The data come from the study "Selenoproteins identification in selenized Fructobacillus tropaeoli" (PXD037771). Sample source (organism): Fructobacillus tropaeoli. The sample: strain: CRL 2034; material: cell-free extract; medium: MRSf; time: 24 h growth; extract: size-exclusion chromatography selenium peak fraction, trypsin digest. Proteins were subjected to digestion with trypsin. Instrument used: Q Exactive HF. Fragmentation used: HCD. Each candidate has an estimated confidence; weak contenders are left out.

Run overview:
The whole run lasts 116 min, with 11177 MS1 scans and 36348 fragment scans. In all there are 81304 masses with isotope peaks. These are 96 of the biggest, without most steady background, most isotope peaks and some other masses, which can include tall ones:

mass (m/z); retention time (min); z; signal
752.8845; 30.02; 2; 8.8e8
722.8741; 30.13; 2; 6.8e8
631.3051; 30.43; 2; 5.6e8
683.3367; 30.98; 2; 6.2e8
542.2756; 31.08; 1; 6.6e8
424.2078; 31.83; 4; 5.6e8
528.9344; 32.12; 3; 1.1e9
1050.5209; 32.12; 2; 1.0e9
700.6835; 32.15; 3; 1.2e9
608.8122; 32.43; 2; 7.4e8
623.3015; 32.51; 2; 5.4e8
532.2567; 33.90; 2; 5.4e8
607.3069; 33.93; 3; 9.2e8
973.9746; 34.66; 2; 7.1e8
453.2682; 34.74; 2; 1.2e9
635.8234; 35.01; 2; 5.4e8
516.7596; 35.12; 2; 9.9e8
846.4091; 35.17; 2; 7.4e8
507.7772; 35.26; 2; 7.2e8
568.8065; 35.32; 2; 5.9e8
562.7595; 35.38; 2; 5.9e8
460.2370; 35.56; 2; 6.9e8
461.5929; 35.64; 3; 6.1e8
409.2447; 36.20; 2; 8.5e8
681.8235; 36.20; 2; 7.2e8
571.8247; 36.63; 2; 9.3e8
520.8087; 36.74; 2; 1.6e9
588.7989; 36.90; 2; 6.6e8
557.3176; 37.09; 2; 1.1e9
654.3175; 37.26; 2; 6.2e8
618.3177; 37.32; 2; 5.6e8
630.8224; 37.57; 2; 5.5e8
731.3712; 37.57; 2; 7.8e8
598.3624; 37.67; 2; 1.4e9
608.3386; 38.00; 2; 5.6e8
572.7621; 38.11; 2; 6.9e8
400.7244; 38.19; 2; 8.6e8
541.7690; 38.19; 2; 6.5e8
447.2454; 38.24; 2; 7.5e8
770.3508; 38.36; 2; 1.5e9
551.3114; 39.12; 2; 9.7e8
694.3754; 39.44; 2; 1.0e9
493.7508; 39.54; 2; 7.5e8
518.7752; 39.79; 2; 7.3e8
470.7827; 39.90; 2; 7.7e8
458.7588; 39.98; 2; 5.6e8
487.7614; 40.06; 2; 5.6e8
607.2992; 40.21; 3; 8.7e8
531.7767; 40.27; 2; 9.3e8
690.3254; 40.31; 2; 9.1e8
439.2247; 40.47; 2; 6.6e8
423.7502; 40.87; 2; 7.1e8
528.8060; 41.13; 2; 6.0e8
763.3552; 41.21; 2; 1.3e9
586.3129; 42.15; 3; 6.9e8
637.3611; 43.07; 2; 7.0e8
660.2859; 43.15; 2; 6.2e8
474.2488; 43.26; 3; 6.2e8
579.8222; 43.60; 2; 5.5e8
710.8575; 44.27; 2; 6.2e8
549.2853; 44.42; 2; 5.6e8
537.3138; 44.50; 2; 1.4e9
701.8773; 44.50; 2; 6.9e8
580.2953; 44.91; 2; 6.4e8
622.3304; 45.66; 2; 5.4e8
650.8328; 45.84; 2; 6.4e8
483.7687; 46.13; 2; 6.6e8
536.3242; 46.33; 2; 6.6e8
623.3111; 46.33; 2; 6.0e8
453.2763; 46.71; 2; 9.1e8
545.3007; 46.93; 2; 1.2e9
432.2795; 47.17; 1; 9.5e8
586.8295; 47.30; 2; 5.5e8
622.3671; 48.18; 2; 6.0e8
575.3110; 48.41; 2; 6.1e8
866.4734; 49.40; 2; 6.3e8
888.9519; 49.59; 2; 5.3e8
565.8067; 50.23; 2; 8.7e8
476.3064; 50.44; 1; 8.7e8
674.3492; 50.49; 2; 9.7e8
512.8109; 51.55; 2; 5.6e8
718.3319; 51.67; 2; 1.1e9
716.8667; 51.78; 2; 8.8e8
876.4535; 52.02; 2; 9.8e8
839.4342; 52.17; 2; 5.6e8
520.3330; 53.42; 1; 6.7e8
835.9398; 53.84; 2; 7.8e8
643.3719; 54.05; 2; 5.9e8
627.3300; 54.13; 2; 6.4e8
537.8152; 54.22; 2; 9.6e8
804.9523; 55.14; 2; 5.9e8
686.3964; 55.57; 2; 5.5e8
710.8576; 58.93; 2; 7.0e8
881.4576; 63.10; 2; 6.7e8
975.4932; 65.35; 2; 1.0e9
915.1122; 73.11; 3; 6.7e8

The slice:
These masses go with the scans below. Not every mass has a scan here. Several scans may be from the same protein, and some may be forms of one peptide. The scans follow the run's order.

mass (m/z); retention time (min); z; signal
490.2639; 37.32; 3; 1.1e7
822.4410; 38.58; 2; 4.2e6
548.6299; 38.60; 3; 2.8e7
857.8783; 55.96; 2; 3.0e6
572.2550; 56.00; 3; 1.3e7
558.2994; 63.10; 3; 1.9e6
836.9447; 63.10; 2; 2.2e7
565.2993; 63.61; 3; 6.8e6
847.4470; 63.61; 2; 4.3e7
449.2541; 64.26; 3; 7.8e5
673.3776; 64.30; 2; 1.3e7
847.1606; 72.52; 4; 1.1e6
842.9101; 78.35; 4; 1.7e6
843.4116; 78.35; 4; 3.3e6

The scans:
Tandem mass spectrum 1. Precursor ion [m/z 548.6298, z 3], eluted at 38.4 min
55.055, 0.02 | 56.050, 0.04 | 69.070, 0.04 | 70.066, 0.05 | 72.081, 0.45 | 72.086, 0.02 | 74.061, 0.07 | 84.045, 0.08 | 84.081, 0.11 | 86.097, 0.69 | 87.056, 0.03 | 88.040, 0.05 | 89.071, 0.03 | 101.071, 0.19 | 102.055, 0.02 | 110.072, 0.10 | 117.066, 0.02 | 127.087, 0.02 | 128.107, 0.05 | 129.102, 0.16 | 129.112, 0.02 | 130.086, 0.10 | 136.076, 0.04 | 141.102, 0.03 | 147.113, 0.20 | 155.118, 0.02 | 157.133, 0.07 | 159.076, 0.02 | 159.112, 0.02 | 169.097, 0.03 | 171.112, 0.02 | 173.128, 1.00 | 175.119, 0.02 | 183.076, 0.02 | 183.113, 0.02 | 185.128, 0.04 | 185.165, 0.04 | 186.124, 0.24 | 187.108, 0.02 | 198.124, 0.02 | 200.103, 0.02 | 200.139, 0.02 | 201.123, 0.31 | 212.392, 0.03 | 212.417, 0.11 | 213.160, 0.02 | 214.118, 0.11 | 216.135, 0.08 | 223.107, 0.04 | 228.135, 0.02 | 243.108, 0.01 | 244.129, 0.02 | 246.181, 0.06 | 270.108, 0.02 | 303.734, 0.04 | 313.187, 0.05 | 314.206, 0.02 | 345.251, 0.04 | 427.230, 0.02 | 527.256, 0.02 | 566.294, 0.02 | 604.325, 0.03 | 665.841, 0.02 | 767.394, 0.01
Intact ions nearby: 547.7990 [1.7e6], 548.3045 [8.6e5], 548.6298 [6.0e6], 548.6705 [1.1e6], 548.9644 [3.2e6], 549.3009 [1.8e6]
Ions assigned: 147.113 (y1 +K), 74.061 (y1++), 246.181 (y2 +V), 345.251 (y3 +V), 173.128 (y3++), 604.325 (y6 +SGD), 767.394 (y7 +Y), 566.294 (y11++), 665.841 (y13++ +AQ), 201.123 (b2 +TV), 314.206 (b3 +I), 129.102 (y1-H2O), 130.086 (y1-NH3), 183.113 (b2-H2O), 157.133 (internal IA-CO), 171.112 (internal GI), 185.128 (internal IA), 185.165 (internal VI-CO), 200.103 (internal AQ), 213.160 (internal VI), 228.135 (internal GGI), 243.108 (internal QGG), 313.187 (internal IAQ), 72.081 (imm V), 84.045 (imm Q-NH3), 84.081 (imm K-NH3), 86.097 (imm L/I), 88.040 (imm D), 101.071 (imm Q), 110.072 (imm H), 136.076 (imm Y)
Best match: TVIAQGGIHYSGDVVK
Reliability: secure, 99%
Protein: IMP dehydrogenase/GMP reductase (GuaB) (R53137_KAKDMLNK_00532, A0ABM9MRT8)

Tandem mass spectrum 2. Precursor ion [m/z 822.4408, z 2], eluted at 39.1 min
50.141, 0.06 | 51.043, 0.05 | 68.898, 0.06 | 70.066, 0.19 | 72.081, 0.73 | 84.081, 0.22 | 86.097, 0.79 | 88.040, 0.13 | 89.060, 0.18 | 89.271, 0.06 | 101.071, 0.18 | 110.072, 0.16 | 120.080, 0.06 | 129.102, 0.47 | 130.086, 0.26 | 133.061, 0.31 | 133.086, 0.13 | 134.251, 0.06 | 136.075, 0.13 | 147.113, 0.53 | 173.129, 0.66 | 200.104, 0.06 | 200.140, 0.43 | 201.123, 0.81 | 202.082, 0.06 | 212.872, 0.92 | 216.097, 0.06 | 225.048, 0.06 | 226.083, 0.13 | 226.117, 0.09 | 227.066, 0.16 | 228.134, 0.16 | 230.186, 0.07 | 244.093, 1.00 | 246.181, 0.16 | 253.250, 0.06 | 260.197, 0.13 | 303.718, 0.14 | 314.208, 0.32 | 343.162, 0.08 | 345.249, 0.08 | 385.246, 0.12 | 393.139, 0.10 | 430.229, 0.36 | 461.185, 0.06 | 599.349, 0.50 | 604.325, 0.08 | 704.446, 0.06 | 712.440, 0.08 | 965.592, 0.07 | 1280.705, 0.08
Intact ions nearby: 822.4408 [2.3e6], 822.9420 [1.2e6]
The same neutral mass as scan 1, at another charge. Shared peaks include scan 1's b2, b3, y1, y2, y3 and y6.
Ions assigned: 147.113 (y1 +K), 246.181 (y2 +V), 345.249 (y3 +V), 604.325 (y6 +SGD), 201.123 (b2 +TV), 314.208 (b3 +I), 385.246 (b4 +A), 129.102 (y1-H2O), 130.086 (y1-NH3), 173.129 (a2), 200.104 (internal AQ), 228.134 (internal GGI), 72.081 (imm V), 84.081 (imm K-NH3), 86.097 (imm L/I), 88.040 (imm D), 101.071 (imm Q), 110.072 (imm H), 136.075 (imm Y)
Best match: TVIAQGGIHYSGDVVK
Reliability: probable, 90%
Protein: IMP dehydrogenase/GMP reductase (GuaB) (R53137_KAKDMLNK_00532, A0ABM9MRT8)

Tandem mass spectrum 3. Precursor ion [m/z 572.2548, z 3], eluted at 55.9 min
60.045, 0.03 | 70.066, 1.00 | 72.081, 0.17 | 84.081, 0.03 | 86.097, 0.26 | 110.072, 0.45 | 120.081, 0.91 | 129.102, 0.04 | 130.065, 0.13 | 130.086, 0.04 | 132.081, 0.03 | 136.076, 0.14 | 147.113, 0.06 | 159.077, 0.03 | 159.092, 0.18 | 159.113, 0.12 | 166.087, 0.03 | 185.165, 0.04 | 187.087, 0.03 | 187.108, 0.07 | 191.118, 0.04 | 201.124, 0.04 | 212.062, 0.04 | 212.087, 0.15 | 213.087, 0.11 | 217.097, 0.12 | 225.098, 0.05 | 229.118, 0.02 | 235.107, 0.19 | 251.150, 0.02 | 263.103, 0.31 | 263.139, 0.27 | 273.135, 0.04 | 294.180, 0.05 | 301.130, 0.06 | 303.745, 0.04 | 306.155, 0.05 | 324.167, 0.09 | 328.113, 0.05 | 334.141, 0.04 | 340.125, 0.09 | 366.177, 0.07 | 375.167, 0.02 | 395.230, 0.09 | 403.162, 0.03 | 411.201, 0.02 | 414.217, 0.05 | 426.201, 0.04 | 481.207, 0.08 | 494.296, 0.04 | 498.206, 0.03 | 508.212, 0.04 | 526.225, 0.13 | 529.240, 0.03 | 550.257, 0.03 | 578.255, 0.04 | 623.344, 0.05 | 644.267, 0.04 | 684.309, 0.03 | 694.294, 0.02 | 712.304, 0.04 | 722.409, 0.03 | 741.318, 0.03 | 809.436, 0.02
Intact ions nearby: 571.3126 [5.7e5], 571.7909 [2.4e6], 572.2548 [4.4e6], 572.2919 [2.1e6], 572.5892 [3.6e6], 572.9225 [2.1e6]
Ions assigned: 166.087 (y1 +F), 263.139 (y2 +P), 426.201 (y3 +Y), 187.108 (b2 +SV), 324.167 (b3 +H), 411.201 (b4 +S), 526.225 (b5 +D), 712.304 (b6 +W), 306.155 (b3-H2O), 508.212 (b5-H2O), 694.294 (b6-H2O), 60.045 (a1), 159.113 (a2), 684.309 (a6), 201.124 (internal DI-CO), 213.087 (internal PD), 225.098 (internal HS), 229.118 (internal DI), 251.150 (internal IH), 273.135 (internal HY-CO), 301.130 (internal HY), 328.113 (internal PDD), 340.125 (internal HSD), 366.177 (internal DIH), 414.217 (internal IHY), 481.207 (internal DDIH), 529.240 (internal DIHY), 578.255 (internal PDDIH), 741.318 (internal PDDIHY), 70.066 (imm P), 72.081 (imm V), 86.097 (imm L/I), 110.072 (imm H), 120.081 (imm F), 136.076 (imm Y), 159.092 (imm W)
Best match: SVHSDWPDDIHYPF
Reliability: secure, 99%
Protein: IMP dehydrogenase/GMP reductase (GuaB) (R53137_KAKDMLNK_00532, A0ABM9MRT8)

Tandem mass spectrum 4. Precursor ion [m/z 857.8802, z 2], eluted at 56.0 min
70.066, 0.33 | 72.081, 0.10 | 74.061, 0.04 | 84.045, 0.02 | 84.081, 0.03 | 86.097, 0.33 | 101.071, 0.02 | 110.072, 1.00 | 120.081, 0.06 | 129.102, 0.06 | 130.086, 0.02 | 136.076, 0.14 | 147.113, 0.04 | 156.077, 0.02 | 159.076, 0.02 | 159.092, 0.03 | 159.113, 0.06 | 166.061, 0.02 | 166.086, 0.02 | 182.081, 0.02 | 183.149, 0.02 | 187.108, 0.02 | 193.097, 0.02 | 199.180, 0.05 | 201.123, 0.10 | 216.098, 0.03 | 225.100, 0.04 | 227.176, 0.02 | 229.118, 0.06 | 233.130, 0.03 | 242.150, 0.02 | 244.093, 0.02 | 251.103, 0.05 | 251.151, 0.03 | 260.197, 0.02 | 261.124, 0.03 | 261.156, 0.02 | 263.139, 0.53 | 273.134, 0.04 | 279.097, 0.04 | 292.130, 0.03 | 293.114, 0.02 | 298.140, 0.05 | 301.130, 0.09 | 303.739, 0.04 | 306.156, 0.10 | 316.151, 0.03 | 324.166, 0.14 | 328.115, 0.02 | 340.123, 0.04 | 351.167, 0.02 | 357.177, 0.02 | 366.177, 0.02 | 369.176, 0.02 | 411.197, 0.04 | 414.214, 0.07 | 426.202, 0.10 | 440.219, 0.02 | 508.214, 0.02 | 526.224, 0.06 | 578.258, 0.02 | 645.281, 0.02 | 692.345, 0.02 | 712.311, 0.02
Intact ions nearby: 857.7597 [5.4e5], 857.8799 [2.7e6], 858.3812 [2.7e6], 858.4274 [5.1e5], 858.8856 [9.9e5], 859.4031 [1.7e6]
Same neutral mass as scan 3, at another charge and at about the same time. Shared peaks include scan 3's b2, b3, b4, b5, b6, y1, y2 and y3.
Ions assigned: 166.086 (y1 +F), 263.139 (y2 +P), 426.202 (y3 +Y), 187.108 (b2 +SV), 324.166 (b3 +H), 411.197 (b4 +S), 526.224 (b5 +D), 712.311 (b6 +W), 645.281 (b11++), 306.156 (b3-H2O), 508.214 (b5-H2O), 159.113 (a2), 201.123 (internal DI-CO), 225.100 (internal HS), 229.118 (internal DI), 233.130 (internal YP-CO), 251.151 (internal IH), 261.124 (internal YP), 273.134 (internal HY-CO), 301.130 (internal HY), 328.115 (internal PDD), 340.123 (internal HSD), 366.177 (internal DIH), 414.214 (internal IHY), 578.258 (internal PDDIH), 70.066 (imm P), 72.081 (imm V), 86.097 (imm L/I), 110.072 (imm H), 120.081 (imm F), 136.076 (imm Y), 159.092 (imm W)
Best match: SVHSDWPDDIHYPF
Reliability: secure, 99%
Protein: IMP dehydrogenase/GMP reductase (GuaB) (R53137_KAKDMLNK_00532, A0ABM9MRT8)

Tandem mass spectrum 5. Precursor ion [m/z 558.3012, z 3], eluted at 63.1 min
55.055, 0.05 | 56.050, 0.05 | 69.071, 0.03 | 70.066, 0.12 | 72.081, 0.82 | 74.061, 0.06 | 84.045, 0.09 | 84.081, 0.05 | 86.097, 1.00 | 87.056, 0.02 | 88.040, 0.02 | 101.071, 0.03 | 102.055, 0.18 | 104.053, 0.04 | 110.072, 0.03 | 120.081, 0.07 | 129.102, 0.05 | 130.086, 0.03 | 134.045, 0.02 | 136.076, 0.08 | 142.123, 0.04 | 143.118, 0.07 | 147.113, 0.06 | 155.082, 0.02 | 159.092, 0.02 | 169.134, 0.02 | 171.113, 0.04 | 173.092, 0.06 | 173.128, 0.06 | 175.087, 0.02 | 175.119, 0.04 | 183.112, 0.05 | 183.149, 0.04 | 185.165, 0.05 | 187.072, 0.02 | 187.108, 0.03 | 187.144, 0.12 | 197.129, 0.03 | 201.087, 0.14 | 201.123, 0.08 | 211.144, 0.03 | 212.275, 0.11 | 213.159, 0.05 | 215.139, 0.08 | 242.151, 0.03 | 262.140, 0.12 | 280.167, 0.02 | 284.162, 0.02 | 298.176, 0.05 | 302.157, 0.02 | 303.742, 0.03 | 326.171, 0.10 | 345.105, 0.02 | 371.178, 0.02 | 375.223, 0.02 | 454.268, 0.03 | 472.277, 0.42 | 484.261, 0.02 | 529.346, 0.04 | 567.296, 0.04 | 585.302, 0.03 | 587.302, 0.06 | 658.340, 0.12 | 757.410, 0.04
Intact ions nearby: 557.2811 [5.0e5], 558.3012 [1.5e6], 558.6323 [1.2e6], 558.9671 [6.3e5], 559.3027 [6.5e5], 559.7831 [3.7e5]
Ions assigned: 147.113 (y1 +K), 74.061 (y1++), 262.140 (y2 +D), 375.223 (y3 +L), 472.277 (y4 +P), 587.302 (y5 +D), 658.340 (y6 +A), 757.410 (y7 +V), 215.139 (b2 +LT), 129.102 (y1-H2O), 130.086 (y1-NH3), 454.268 (y4-H2O), 197.129 (b2-H2O), 298.176 (b3-H2O), 585.302 (b6-H2O), 187.144 (a2), 143.118 (internal GI-CO), 171.113 (internal GI), 173.092 (internal AE-CO), 173.128 (internal TV-CO), 183.112 (internal TV-H2O), 183.149 (internal PL-CO), 187.072 (internal AD), 201.087 (internal AE), 201.123 (internal TV), 211.144 (internal PL), 242.151 (internal GIA), 326.171 (internal DPL), 70.066 (imm P), 72.081 (imm V), 84.045 (imm E-H2O), 84.081 (imm K-NH3), 86.097 (imm L/I), 88.040 (imm D), 102.055 (imm E), 104.053 (imm M)
Best match: LTTVMGIAEVADPLDK
Reliability: secure, 99%
Protein: IMP dehydrogenase/GMP reductase (GuaB) (R53137_KAKDMLNK_00532, A0ABM9MRT8)

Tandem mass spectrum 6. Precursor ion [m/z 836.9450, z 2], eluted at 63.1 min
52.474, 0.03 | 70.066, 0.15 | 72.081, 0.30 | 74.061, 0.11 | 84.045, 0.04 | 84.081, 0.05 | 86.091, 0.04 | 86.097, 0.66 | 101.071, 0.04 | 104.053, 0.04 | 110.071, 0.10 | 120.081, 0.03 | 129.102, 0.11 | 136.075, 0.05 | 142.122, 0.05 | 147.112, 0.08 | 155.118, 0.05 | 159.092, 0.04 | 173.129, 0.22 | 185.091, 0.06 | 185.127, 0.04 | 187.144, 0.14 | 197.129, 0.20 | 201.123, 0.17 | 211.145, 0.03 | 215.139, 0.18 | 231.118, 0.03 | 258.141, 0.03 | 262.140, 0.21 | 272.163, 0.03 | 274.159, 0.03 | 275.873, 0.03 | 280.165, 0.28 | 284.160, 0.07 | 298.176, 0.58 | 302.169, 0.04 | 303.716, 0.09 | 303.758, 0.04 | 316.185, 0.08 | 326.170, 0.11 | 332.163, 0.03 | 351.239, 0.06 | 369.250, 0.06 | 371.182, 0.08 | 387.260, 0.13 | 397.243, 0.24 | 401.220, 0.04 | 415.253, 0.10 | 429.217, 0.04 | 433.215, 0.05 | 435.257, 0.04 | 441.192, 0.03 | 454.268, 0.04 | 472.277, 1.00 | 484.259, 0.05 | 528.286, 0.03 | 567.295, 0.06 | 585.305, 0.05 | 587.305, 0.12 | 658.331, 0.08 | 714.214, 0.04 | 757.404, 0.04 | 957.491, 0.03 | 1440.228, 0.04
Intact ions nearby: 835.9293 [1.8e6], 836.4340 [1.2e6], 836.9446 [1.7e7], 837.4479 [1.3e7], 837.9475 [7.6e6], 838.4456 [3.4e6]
Same neutral mass as scan 5, in a different charge state and at about the same time. Shared peaks include scan 5's b2, y1, y2, y4, y5, y6 and y7.
Ions assigned: 147.112 (y1 +K), 262.140 (y2 +D), 472.277 (y4 +PL), 587.305 (y5 +D), 658.331 (y6 +A), 757.404 (y7 +V), 957.491 (y9 +AE), 215.139 (b2 +LT), 316.185 (b3 +T), 415.253 (b4 +V), 129.102 (y1-H2O), 454.268 (y4-H2O), 197.129 (b2-H2O), 298.176 (b3-H2O), 397.243 (b4-H2O), 528.286 (b5-H2O), 585.305 (b6-H2O), 187.144 (a2), 387.260 (a4), 173.129 (internal TV-CO), 185.127 (internal IA), 201.123 (internal TV), 211.145 (internal PL), 231.118 (internal VM), 284.160 (internal TTV-H2O), 302.169 (internal TTV), 326.170 (internal DPL), 332.163 (internal TVM), 401.220 (internal VMGI), 70.066 (imm P), 72.081 (imm V), 74.061 (imm T), 84.045 (imm E-H2O), 84.081 (imm K-NH3), 86.097 (imm L/I), 104.053 (imm M)
Best match: LTTVMGIAEVADPLDK
Reliability: secure, 99%
Protein: IMP dehydrogenase/GMP reductase (GuaB) (R53137_KAKDMLNK_00532, A0ABM9MRT8)

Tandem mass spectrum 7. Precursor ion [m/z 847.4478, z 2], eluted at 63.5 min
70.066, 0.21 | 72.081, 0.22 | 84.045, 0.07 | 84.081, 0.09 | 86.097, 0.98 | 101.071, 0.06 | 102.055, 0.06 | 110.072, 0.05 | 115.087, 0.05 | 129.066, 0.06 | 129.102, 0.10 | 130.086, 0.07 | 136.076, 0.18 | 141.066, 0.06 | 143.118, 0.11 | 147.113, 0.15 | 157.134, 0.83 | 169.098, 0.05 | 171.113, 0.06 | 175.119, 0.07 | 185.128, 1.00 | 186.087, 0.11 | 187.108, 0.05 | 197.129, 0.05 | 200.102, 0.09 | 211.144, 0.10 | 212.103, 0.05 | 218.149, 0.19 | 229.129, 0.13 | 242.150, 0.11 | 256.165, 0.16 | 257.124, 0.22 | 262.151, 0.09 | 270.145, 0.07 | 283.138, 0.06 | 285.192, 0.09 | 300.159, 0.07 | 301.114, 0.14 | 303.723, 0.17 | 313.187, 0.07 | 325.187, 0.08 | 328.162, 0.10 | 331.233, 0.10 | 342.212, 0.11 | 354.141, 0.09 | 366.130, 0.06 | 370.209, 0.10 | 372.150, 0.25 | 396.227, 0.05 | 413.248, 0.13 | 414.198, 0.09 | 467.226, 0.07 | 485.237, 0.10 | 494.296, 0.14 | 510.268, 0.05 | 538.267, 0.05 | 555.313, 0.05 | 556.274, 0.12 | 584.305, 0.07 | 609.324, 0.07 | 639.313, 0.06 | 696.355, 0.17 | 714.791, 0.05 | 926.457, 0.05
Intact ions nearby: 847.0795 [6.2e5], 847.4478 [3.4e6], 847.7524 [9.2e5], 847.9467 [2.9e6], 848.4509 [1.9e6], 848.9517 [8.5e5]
Ions assigned: 147.113 (y1 +K), 218.149 (y2 +A), 331.233 (y3 +L), 494.296 (y4 +Y), 609.324 (y5 +D), 696.355 (y6 +S), 926.457 (y8 +MV), 185.128 (b2 +AL), 256.165 (b3 +A), 313.187 (b4 +G), 370.209 (b5 +G), 556.274 (b7 +AD), 129.102 (y1-H2O), 130.086 (y1-NH3), 538.267 (b7-H2O), 157.134 (a2), 285.192 (a4), 342.212 (a5), 101.071 (internal AG-CO), 129.066 (internal AG), 169.098 (internal VS-H2O), 186.087 (internal AGG), 187.108 (internal VS), 242.150 (internal LAG), 257.124 (internal AGGA), 301.114 (internal GGAD), 366.130 (internal SDY), 72.081 (imm V), 84.081 (imm K-NH3), 86.097 (imm L/I), 136.076 (imm Y)
Best match: ALAGGADLVMVSDYLAK
Reliability: secure, 99%
Protein: IMP dehydrogenase/GMP reductase (GuaB) (R53137_KAKDMLNK_00532, A0ABM9MRT8)

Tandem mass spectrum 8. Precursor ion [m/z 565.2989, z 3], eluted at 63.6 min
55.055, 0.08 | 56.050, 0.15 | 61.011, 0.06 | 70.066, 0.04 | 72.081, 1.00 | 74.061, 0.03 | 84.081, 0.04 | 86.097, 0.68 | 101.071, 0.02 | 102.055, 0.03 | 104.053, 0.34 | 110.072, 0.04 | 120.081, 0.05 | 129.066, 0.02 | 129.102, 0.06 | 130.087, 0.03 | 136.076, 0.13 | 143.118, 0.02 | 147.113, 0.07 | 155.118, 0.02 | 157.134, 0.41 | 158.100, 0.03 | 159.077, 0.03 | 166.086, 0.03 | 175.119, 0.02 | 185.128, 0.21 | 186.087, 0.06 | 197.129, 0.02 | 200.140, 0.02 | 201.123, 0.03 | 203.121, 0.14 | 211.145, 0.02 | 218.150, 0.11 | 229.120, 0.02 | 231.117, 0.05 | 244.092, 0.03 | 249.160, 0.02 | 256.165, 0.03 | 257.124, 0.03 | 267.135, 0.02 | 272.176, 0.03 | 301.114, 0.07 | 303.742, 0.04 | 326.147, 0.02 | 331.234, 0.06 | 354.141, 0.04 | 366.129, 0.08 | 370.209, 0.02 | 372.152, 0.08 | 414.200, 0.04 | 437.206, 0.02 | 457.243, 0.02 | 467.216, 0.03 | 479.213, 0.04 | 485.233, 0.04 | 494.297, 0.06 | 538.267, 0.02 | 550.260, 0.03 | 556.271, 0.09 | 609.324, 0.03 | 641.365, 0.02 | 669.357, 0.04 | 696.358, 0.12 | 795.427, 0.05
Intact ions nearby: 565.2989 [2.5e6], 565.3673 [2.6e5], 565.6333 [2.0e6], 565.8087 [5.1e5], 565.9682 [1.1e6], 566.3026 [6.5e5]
Same neutral mass as scan 7, at another charge and at about the same time. Shared peaks include that scan's b5, b7, y1, y2, y3, y4, y5 and y6.
Ions assigned: 147.113 (y1 +K), 74.061 (y1++), 218.150 (y2 +A), 331.234 (y3 +L), 494.297 (y4 +Y), 609.324 (y5 +D), 696.358 (y6 +S), 795.427 (y7 +V), 185.128 (b2 +AL), 256.165 (b3 +A), 370.209 (b5 +GG), 556.271 (b7 +AD), 669.357 (b8 +L), 129.102 (y1-H2O), 130.087 (y1-NH3), 200.140 (y2-H2O), 201.123 (y2-NH3), 538.267 (b7-H2O), 157.134 (a2), 641.365 (a8), 101.071 (internal AG-CO), 129.066 (internal AG), 186.087 (internal AGG), 203.121 (internal VM-CO), 229.120 (internal DL), 231.117 (internal VM), 244.092 (internal GAD), 257.124 (internal AGGA), 301.114 (internal GGAD), 366.129 (internal SDY), 479.213 (internal SDYL), 72.081 (imm V), 84.081 (imm K-NH3), 86.097 (imm L/I), 104.053 (imm M), 136.076 (imm Y)
Best match: ALAGGADLVMVSDYLAK
Reliability: secure, 99%
Protein: IMP dehydrogenase/GMP reductase (GuaB) (R53137_KAKDMLNK_00532, A0ABM9MRT8)

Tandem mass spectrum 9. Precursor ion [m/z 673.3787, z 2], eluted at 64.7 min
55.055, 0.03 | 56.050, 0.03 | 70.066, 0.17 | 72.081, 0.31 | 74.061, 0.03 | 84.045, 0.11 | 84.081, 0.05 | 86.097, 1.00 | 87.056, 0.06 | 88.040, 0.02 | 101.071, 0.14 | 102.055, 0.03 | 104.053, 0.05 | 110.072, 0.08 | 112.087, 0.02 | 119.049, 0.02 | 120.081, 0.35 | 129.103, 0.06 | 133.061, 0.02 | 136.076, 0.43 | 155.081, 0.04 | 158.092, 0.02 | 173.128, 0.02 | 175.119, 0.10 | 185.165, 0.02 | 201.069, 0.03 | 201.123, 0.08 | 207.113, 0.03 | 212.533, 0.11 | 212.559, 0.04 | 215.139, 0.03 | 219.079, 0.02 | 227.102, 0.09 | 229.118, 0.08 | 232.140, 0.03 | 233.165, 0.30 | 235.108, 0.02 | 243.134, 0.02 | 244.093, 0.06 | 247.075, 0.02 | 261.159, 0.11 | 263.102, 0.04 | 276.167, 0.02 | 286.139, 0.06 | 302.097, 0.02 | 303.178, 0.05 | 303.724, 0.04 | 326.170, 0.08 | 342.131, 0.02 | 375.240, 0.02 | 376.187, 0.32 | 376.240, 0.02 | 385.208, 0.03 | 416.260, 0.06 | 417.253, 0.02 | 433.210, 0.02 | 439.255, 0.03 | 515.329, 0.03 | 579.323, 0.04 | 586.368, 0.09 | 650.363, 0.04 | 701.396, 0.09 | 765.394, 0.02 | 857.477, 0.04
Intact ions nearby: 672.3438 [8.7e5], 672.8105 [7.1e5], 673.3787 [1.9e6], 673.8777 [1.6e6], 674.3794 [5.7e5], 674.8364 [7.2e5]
Ions assigned: 175.119 (y1 +R), 232.140 (y2 +G), 303.178 (y3 +A), 416.260 (y4 +I), 515.329 (y5 +V), 586.368 (y6 +A), 701.396 (y7 +D), 857.477 (y9 +GV), 261.159 (b2 +LF), 376.187 (b3 +D), 158.092 (y1-NH3), 233.165 (a2), 201.123 (internal DL-CO), 229.118 (internal DL), 235.108 (internal FD-CO), 263.102 (internal FD), 286.139 (internal DLG), 385.208 (internal DLGV), 433.210 (internal FDLG), 72.081 (imm V), 86.097 (imm L/I), 88.040 (imm D), 112.087 (imm R-NH3), 120.081 (imm F)
Best match: LFDLGVDAVIAGR
Reliability: secure, 99%
Protein: IMP dehydrogenase/GMP reductase (GuaB) (R53137_KAKDMLNK_00532, A0ABM9MRT8)

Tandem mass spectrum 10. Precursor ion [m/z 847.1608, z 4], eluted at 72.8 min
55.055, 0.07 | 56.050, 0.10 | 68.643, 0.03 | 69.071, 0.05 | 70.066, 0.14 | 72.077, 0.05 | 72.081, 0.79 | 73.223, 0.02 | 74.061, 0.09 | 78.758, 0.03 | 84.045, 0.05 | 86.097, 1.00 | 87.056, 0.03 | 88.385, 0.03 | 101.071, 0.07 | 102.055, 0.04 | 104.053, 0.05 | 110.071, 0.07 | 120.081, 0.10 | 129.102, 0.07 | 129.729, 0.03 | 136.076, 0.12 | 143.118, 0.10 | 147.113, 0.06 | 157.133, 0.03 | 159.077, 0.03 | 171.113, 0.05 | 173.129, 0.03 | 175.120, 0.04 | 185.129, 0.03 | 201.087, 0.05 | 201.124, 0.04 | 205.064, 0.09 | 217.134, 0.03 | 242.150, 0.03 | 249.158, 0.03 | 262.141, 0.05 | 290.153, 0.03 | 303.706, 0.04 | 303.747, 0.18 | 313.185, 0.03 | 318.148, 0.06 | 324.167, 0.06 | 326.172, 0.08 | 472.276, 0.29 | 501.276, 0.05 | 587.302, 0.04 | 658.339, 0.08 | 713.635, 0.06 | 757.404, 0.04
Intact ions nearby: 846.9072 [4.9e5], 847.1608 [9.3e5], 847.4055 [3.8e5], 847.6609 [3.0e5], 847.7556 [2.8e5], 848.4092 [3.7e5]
Ions assigned: 147.113 (y1 +K), 74.061 (y1++), 262.141 (y2 +D), 472.276 (y4 +PL), 587.302 (y5 +D), 658.339 (y6 +A), 757.404 (y7 +V), 324.167 (b3 +SVH), 129.102 (y1-H2O), 143.118 (internal GI-CO), 157.133 (internal IA-CO), 171.113 (internal GI), 173.129 (internal TV-CO), 185.129 (internal IA), 201.087 (internal AE), 201.124 (internal TV), 205.064 (internal M(ox)G), 242.150 (internal GIA), 318.148 (internal M(ox)GI), 326.172 (internal DPL), 70.066 (imm P), 72.081 (imm V), 84.045 (imm E-H2O), 86.097 (imm L/I), 102.055 (imm E), 104.053 (imm M), 110.071 (imm H), 120.081 (imm F), 136.076 (imm Y)
Best match: SVHSDWPDDIHYPFLTTVM(ox)GIAEVADPLDK picked at isotope +1
Reliability: uncertain, 60%
Protein: IMP dehydrogenase/GMP reductase (GuaB) (R53137_KAKDMLNK_00532, A0ABM9MRT8), if the peptide is right

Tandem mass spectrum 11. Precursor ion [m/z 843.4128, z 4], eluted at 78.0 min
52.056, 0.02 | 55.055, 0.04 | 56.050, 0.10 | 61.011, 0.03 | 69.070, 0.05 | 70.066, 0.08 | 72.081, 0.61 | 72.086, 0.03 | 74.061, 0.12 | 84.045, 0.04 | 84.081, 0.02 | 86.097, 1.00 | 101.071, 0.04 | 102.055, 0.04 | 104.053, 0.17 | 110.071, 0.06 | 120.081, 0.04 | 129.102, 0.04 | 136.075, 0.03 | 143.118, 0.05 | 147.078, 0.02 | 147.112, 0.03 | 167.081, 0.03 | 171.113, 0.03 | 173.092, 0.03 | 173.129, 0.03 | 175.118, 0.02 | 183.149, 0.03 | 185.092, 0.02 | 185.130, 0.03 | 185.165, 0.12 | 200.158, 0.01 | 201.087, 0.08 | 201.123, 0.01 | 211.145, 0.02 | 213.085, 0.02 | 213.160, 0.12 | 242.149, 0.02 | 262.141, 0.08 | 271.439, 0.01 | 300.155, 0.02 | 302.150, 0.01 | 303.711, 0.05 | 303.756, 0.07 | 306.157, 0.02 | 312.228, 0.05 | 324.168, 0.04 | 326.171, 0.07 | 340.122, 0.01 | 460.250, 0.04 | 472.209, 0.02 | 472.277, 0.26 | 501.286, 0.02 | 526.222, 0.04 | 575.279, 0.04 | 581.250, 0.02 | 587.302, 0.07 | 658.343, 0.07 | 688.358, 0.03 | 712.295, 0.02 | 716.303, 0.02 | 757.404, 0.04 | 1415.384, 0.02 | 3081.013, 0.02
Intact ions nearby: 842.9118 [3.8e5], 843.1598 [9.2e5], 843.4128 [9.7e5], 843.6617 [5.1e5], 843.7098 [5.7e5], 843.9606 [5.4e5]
Ions assigned: 147.112 (y1 +K), 74.061 (y1++), 262.141 (y2 +D), 472.277 (y4 +PL), 587.302 (y5 +D), 658.343 (y6 +A), 757.404 (y7 +V), 324.168 (b3 +SVH), 526.222 (b5 +SD), 712.295 (b6 +W), 129.102 (y1-H2O), 306.157 (b3-H2O), 143.118 (internal GI-CO), 171.113 (internal GI), 173.092 (internal AE-CO), 173.129 (internal TV-CO), 183.149 (internal PL-CO), 185.092 (internal PD-CO), 185.130 (internal IA), 201.087 (internal AE), 201.123 (internal TV), 211.145 (internal PL), 213.085 (internal PD), 242.149 (internal GIA), 300.155 (internal AEV), 326.171 (internal DPL), 70.066 (imm P), 72.081 (imm V), 84.045 (imm E-H2O), 84.081 (imm K-NH3), 86.097 (imm L/I), 102.055 (imm E), 104.053 (imm M), 110.071 (imm H), 120.081 (imm F), 136.075 (imm Y)
Best match: SVHSDWPDDIHYPFLTTVMGIAEVADPLDK picked at isotope +2
Reliability: probable, 90%
Protein: IMP dehydrogenase/GMP reductase (GuaB) (R53137_KAKDMLNK_00532, A0ABM9MRT8)

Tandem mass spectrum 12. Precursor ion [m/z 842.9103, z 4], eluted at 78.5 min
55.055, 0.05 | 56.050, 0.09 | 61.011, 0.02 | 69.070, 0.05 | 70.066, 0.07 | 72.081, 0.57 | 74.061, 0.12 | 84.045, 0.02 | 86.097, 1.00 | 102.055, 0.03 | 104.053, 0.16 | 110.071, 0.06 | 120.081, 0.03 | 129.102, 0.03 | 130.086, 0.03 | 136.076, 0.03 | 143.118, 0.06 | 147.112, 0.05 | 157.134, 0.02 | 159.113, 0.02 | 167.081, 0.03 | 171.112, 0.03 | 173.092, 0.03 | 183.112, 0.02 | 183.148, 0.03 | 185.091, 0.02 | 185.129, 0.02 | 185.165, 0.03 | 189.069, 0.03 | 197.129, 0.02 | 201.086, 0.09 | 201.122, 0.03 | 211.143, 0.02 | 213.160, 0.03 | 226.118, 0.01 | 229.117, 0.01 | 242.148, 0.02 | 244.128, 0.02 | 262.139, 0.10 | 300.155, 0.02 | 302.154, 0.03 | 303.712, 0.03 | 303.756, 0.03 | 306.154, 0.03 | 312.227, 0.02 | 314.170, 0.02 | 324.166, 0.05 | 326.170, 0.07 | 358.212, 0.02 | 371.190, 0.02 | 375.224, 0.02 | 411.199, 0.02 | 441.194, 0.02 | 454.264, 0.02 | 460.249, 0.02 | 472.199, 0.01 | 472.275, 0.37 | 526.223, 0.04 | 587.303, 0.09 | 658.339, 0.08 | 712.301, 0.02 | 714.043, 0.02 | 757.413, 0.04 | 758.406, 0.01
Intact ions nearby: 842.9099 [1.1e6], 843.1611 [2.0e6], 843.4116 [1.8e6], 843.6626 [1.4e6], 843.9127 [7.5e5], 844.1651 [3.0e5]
Compared with scan 4, this peptide measures about 1653.87 Da heavier. Recurring here: scan 4's b3, b4, b5 and b6.
Ions assigned: 147.112 (y1 +K), 74.061 (y1++), 262.139 (y2 +D), 375.224 (y3 +L), 472.275 (y4 +P), 587.303 (y5 +D), 658.339 (y6 +A), 757.413 (y7 +V), 324.166 (b3 +SVH), 411.199 (b4 +S), 526.223 (b5 +D), 712.301 (b6 +W), 129.102 (y1-H2O), 130.086 (y1-NH3), 244.128 (y2-H2O), 454.264 (y4-H2O), 306.154 (b3-H2O), 159.113 (a2), 143.118 (internal GI-CO), 157.134 (internal IA-CO), 171.112 (internal GI), 173.092 (internal AE-CO), 183.112 (internal TV-H2O), 183.148 (internal PL-CO), 185.129 (internal IA), 189.069 (internal MG), 201.086 (internal AE), 201.122 (internal TV), 211.143 (internal PL), 229.117 (internal DI), 242.148 (internal GIA), 300.155 (internal AEV), 302.154 (internal MGI), 314.170 (internal IAE), 326.170 (internal DPL), 358.212 (internal PFL), 371.190 (internal GIAE), 441.194 (internal PDDI), 70.066 (imm P), 72.081 (imm V), 84.045 (imm E-H2O), 86.097 (imm L/I), 102.055 (imm E), 104.053 (imm M), 110.071 (imm H), 120.081 (imm F), 136.076 (imm Y)
Best match: SVHSDWPDDIHYPFLTTVMGIAEVADPLDK
Reliability: probable, 90%
Protein: IMP dehydrogenase/GMP reductase (GuaB) (R53137_KAKDMLNK_00532, A0ABM9MRT8)

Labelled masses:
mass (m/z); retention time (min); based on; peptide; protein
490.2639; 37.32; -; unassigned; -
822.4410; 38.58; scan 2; TVIAQGGIHYSGDVVK; IMP dehydrogenase/GMP reductase (GuaB) (A0ABM9MRT8)
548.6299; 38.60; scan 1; TVIAQGGIHYSGDVVK; IMP dehydrogenase/GMP reductase (GuaB) (A0ABM9MRT8)
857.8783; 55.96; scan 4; SVHSDWPDDIHYPF; IMP dehydrogenase/GMP reductase (GuaB) (A0ABM9MRT8)
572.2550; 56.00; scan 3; SVHSDWPDDIHYPF; IMP dehydrogenase/GMP reductase (GuaB) (A0ABM9MRT8)
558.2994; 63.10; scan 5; LTTVMGIAEVADPLDK; IMP dehydrogenase/GMP reductase (GuaB) (A0ABM9MRT8)
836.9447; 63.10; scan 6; LTTVMGIAEVADPLDK; IMP dehydrogenase/GMP reductase (GuaB) (A0ABM9MRT8)
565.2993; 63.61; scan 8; ALAGGADLVMVSDYLAK; IMP dehydrogenase/GMP reductase (GuaB) (A0ABM9MRT8)
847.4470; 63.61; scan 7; ALAGGADLVMVSDYLAK; IMP dehydrogenase/GMP reductase (GuaB) (A0ABM9MRT8)
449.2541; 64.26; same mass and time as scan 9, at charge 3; LFDLGVDAVIAGR; IMP dehydrogenase/GMP reductase (GuaB) (A0ABM9MRT8)
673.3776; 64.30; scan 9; LFDLGVDAVIAGR; IMP dehydrogenase/GMP reductase (GuaB) (A0ABM9MRT8)
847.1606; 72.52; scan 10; SVHSDWPDDIHYPFLTTVM(ox)GIAEVADPLDK picked at isotope +1 (uncertain); IMP dehydrogenase/GMP reductase (GuaB) (A0ABM9MRT8), if the peptide is right
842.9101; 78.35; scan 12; SVHSDWPDDIHYPFLTTVMGIAEVADPLDK; IMP dehydrogenase/GMP reductase (GuaB) (A0ABM9MRT8)
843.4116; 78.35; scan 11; SVHSDWPDDIHYPFLTTVMGIAEVADPLDK picked at isotope +2; IMP dehydrogenase/GMP reductase (GuaB) (A0ABM9MRT8)

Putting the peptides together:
- Scans 1, 2, 3, 4, 5, 6, 7, 8, 9, 11 and 12: 6 peptides of IMP dehydrogenase/GMP reductase (GuaB) (R53137_KAKDMLNK_00532, A0ABM9MRT8). These scans cover residues 177-252 of its 319 residues. Scan 10 may belong here too.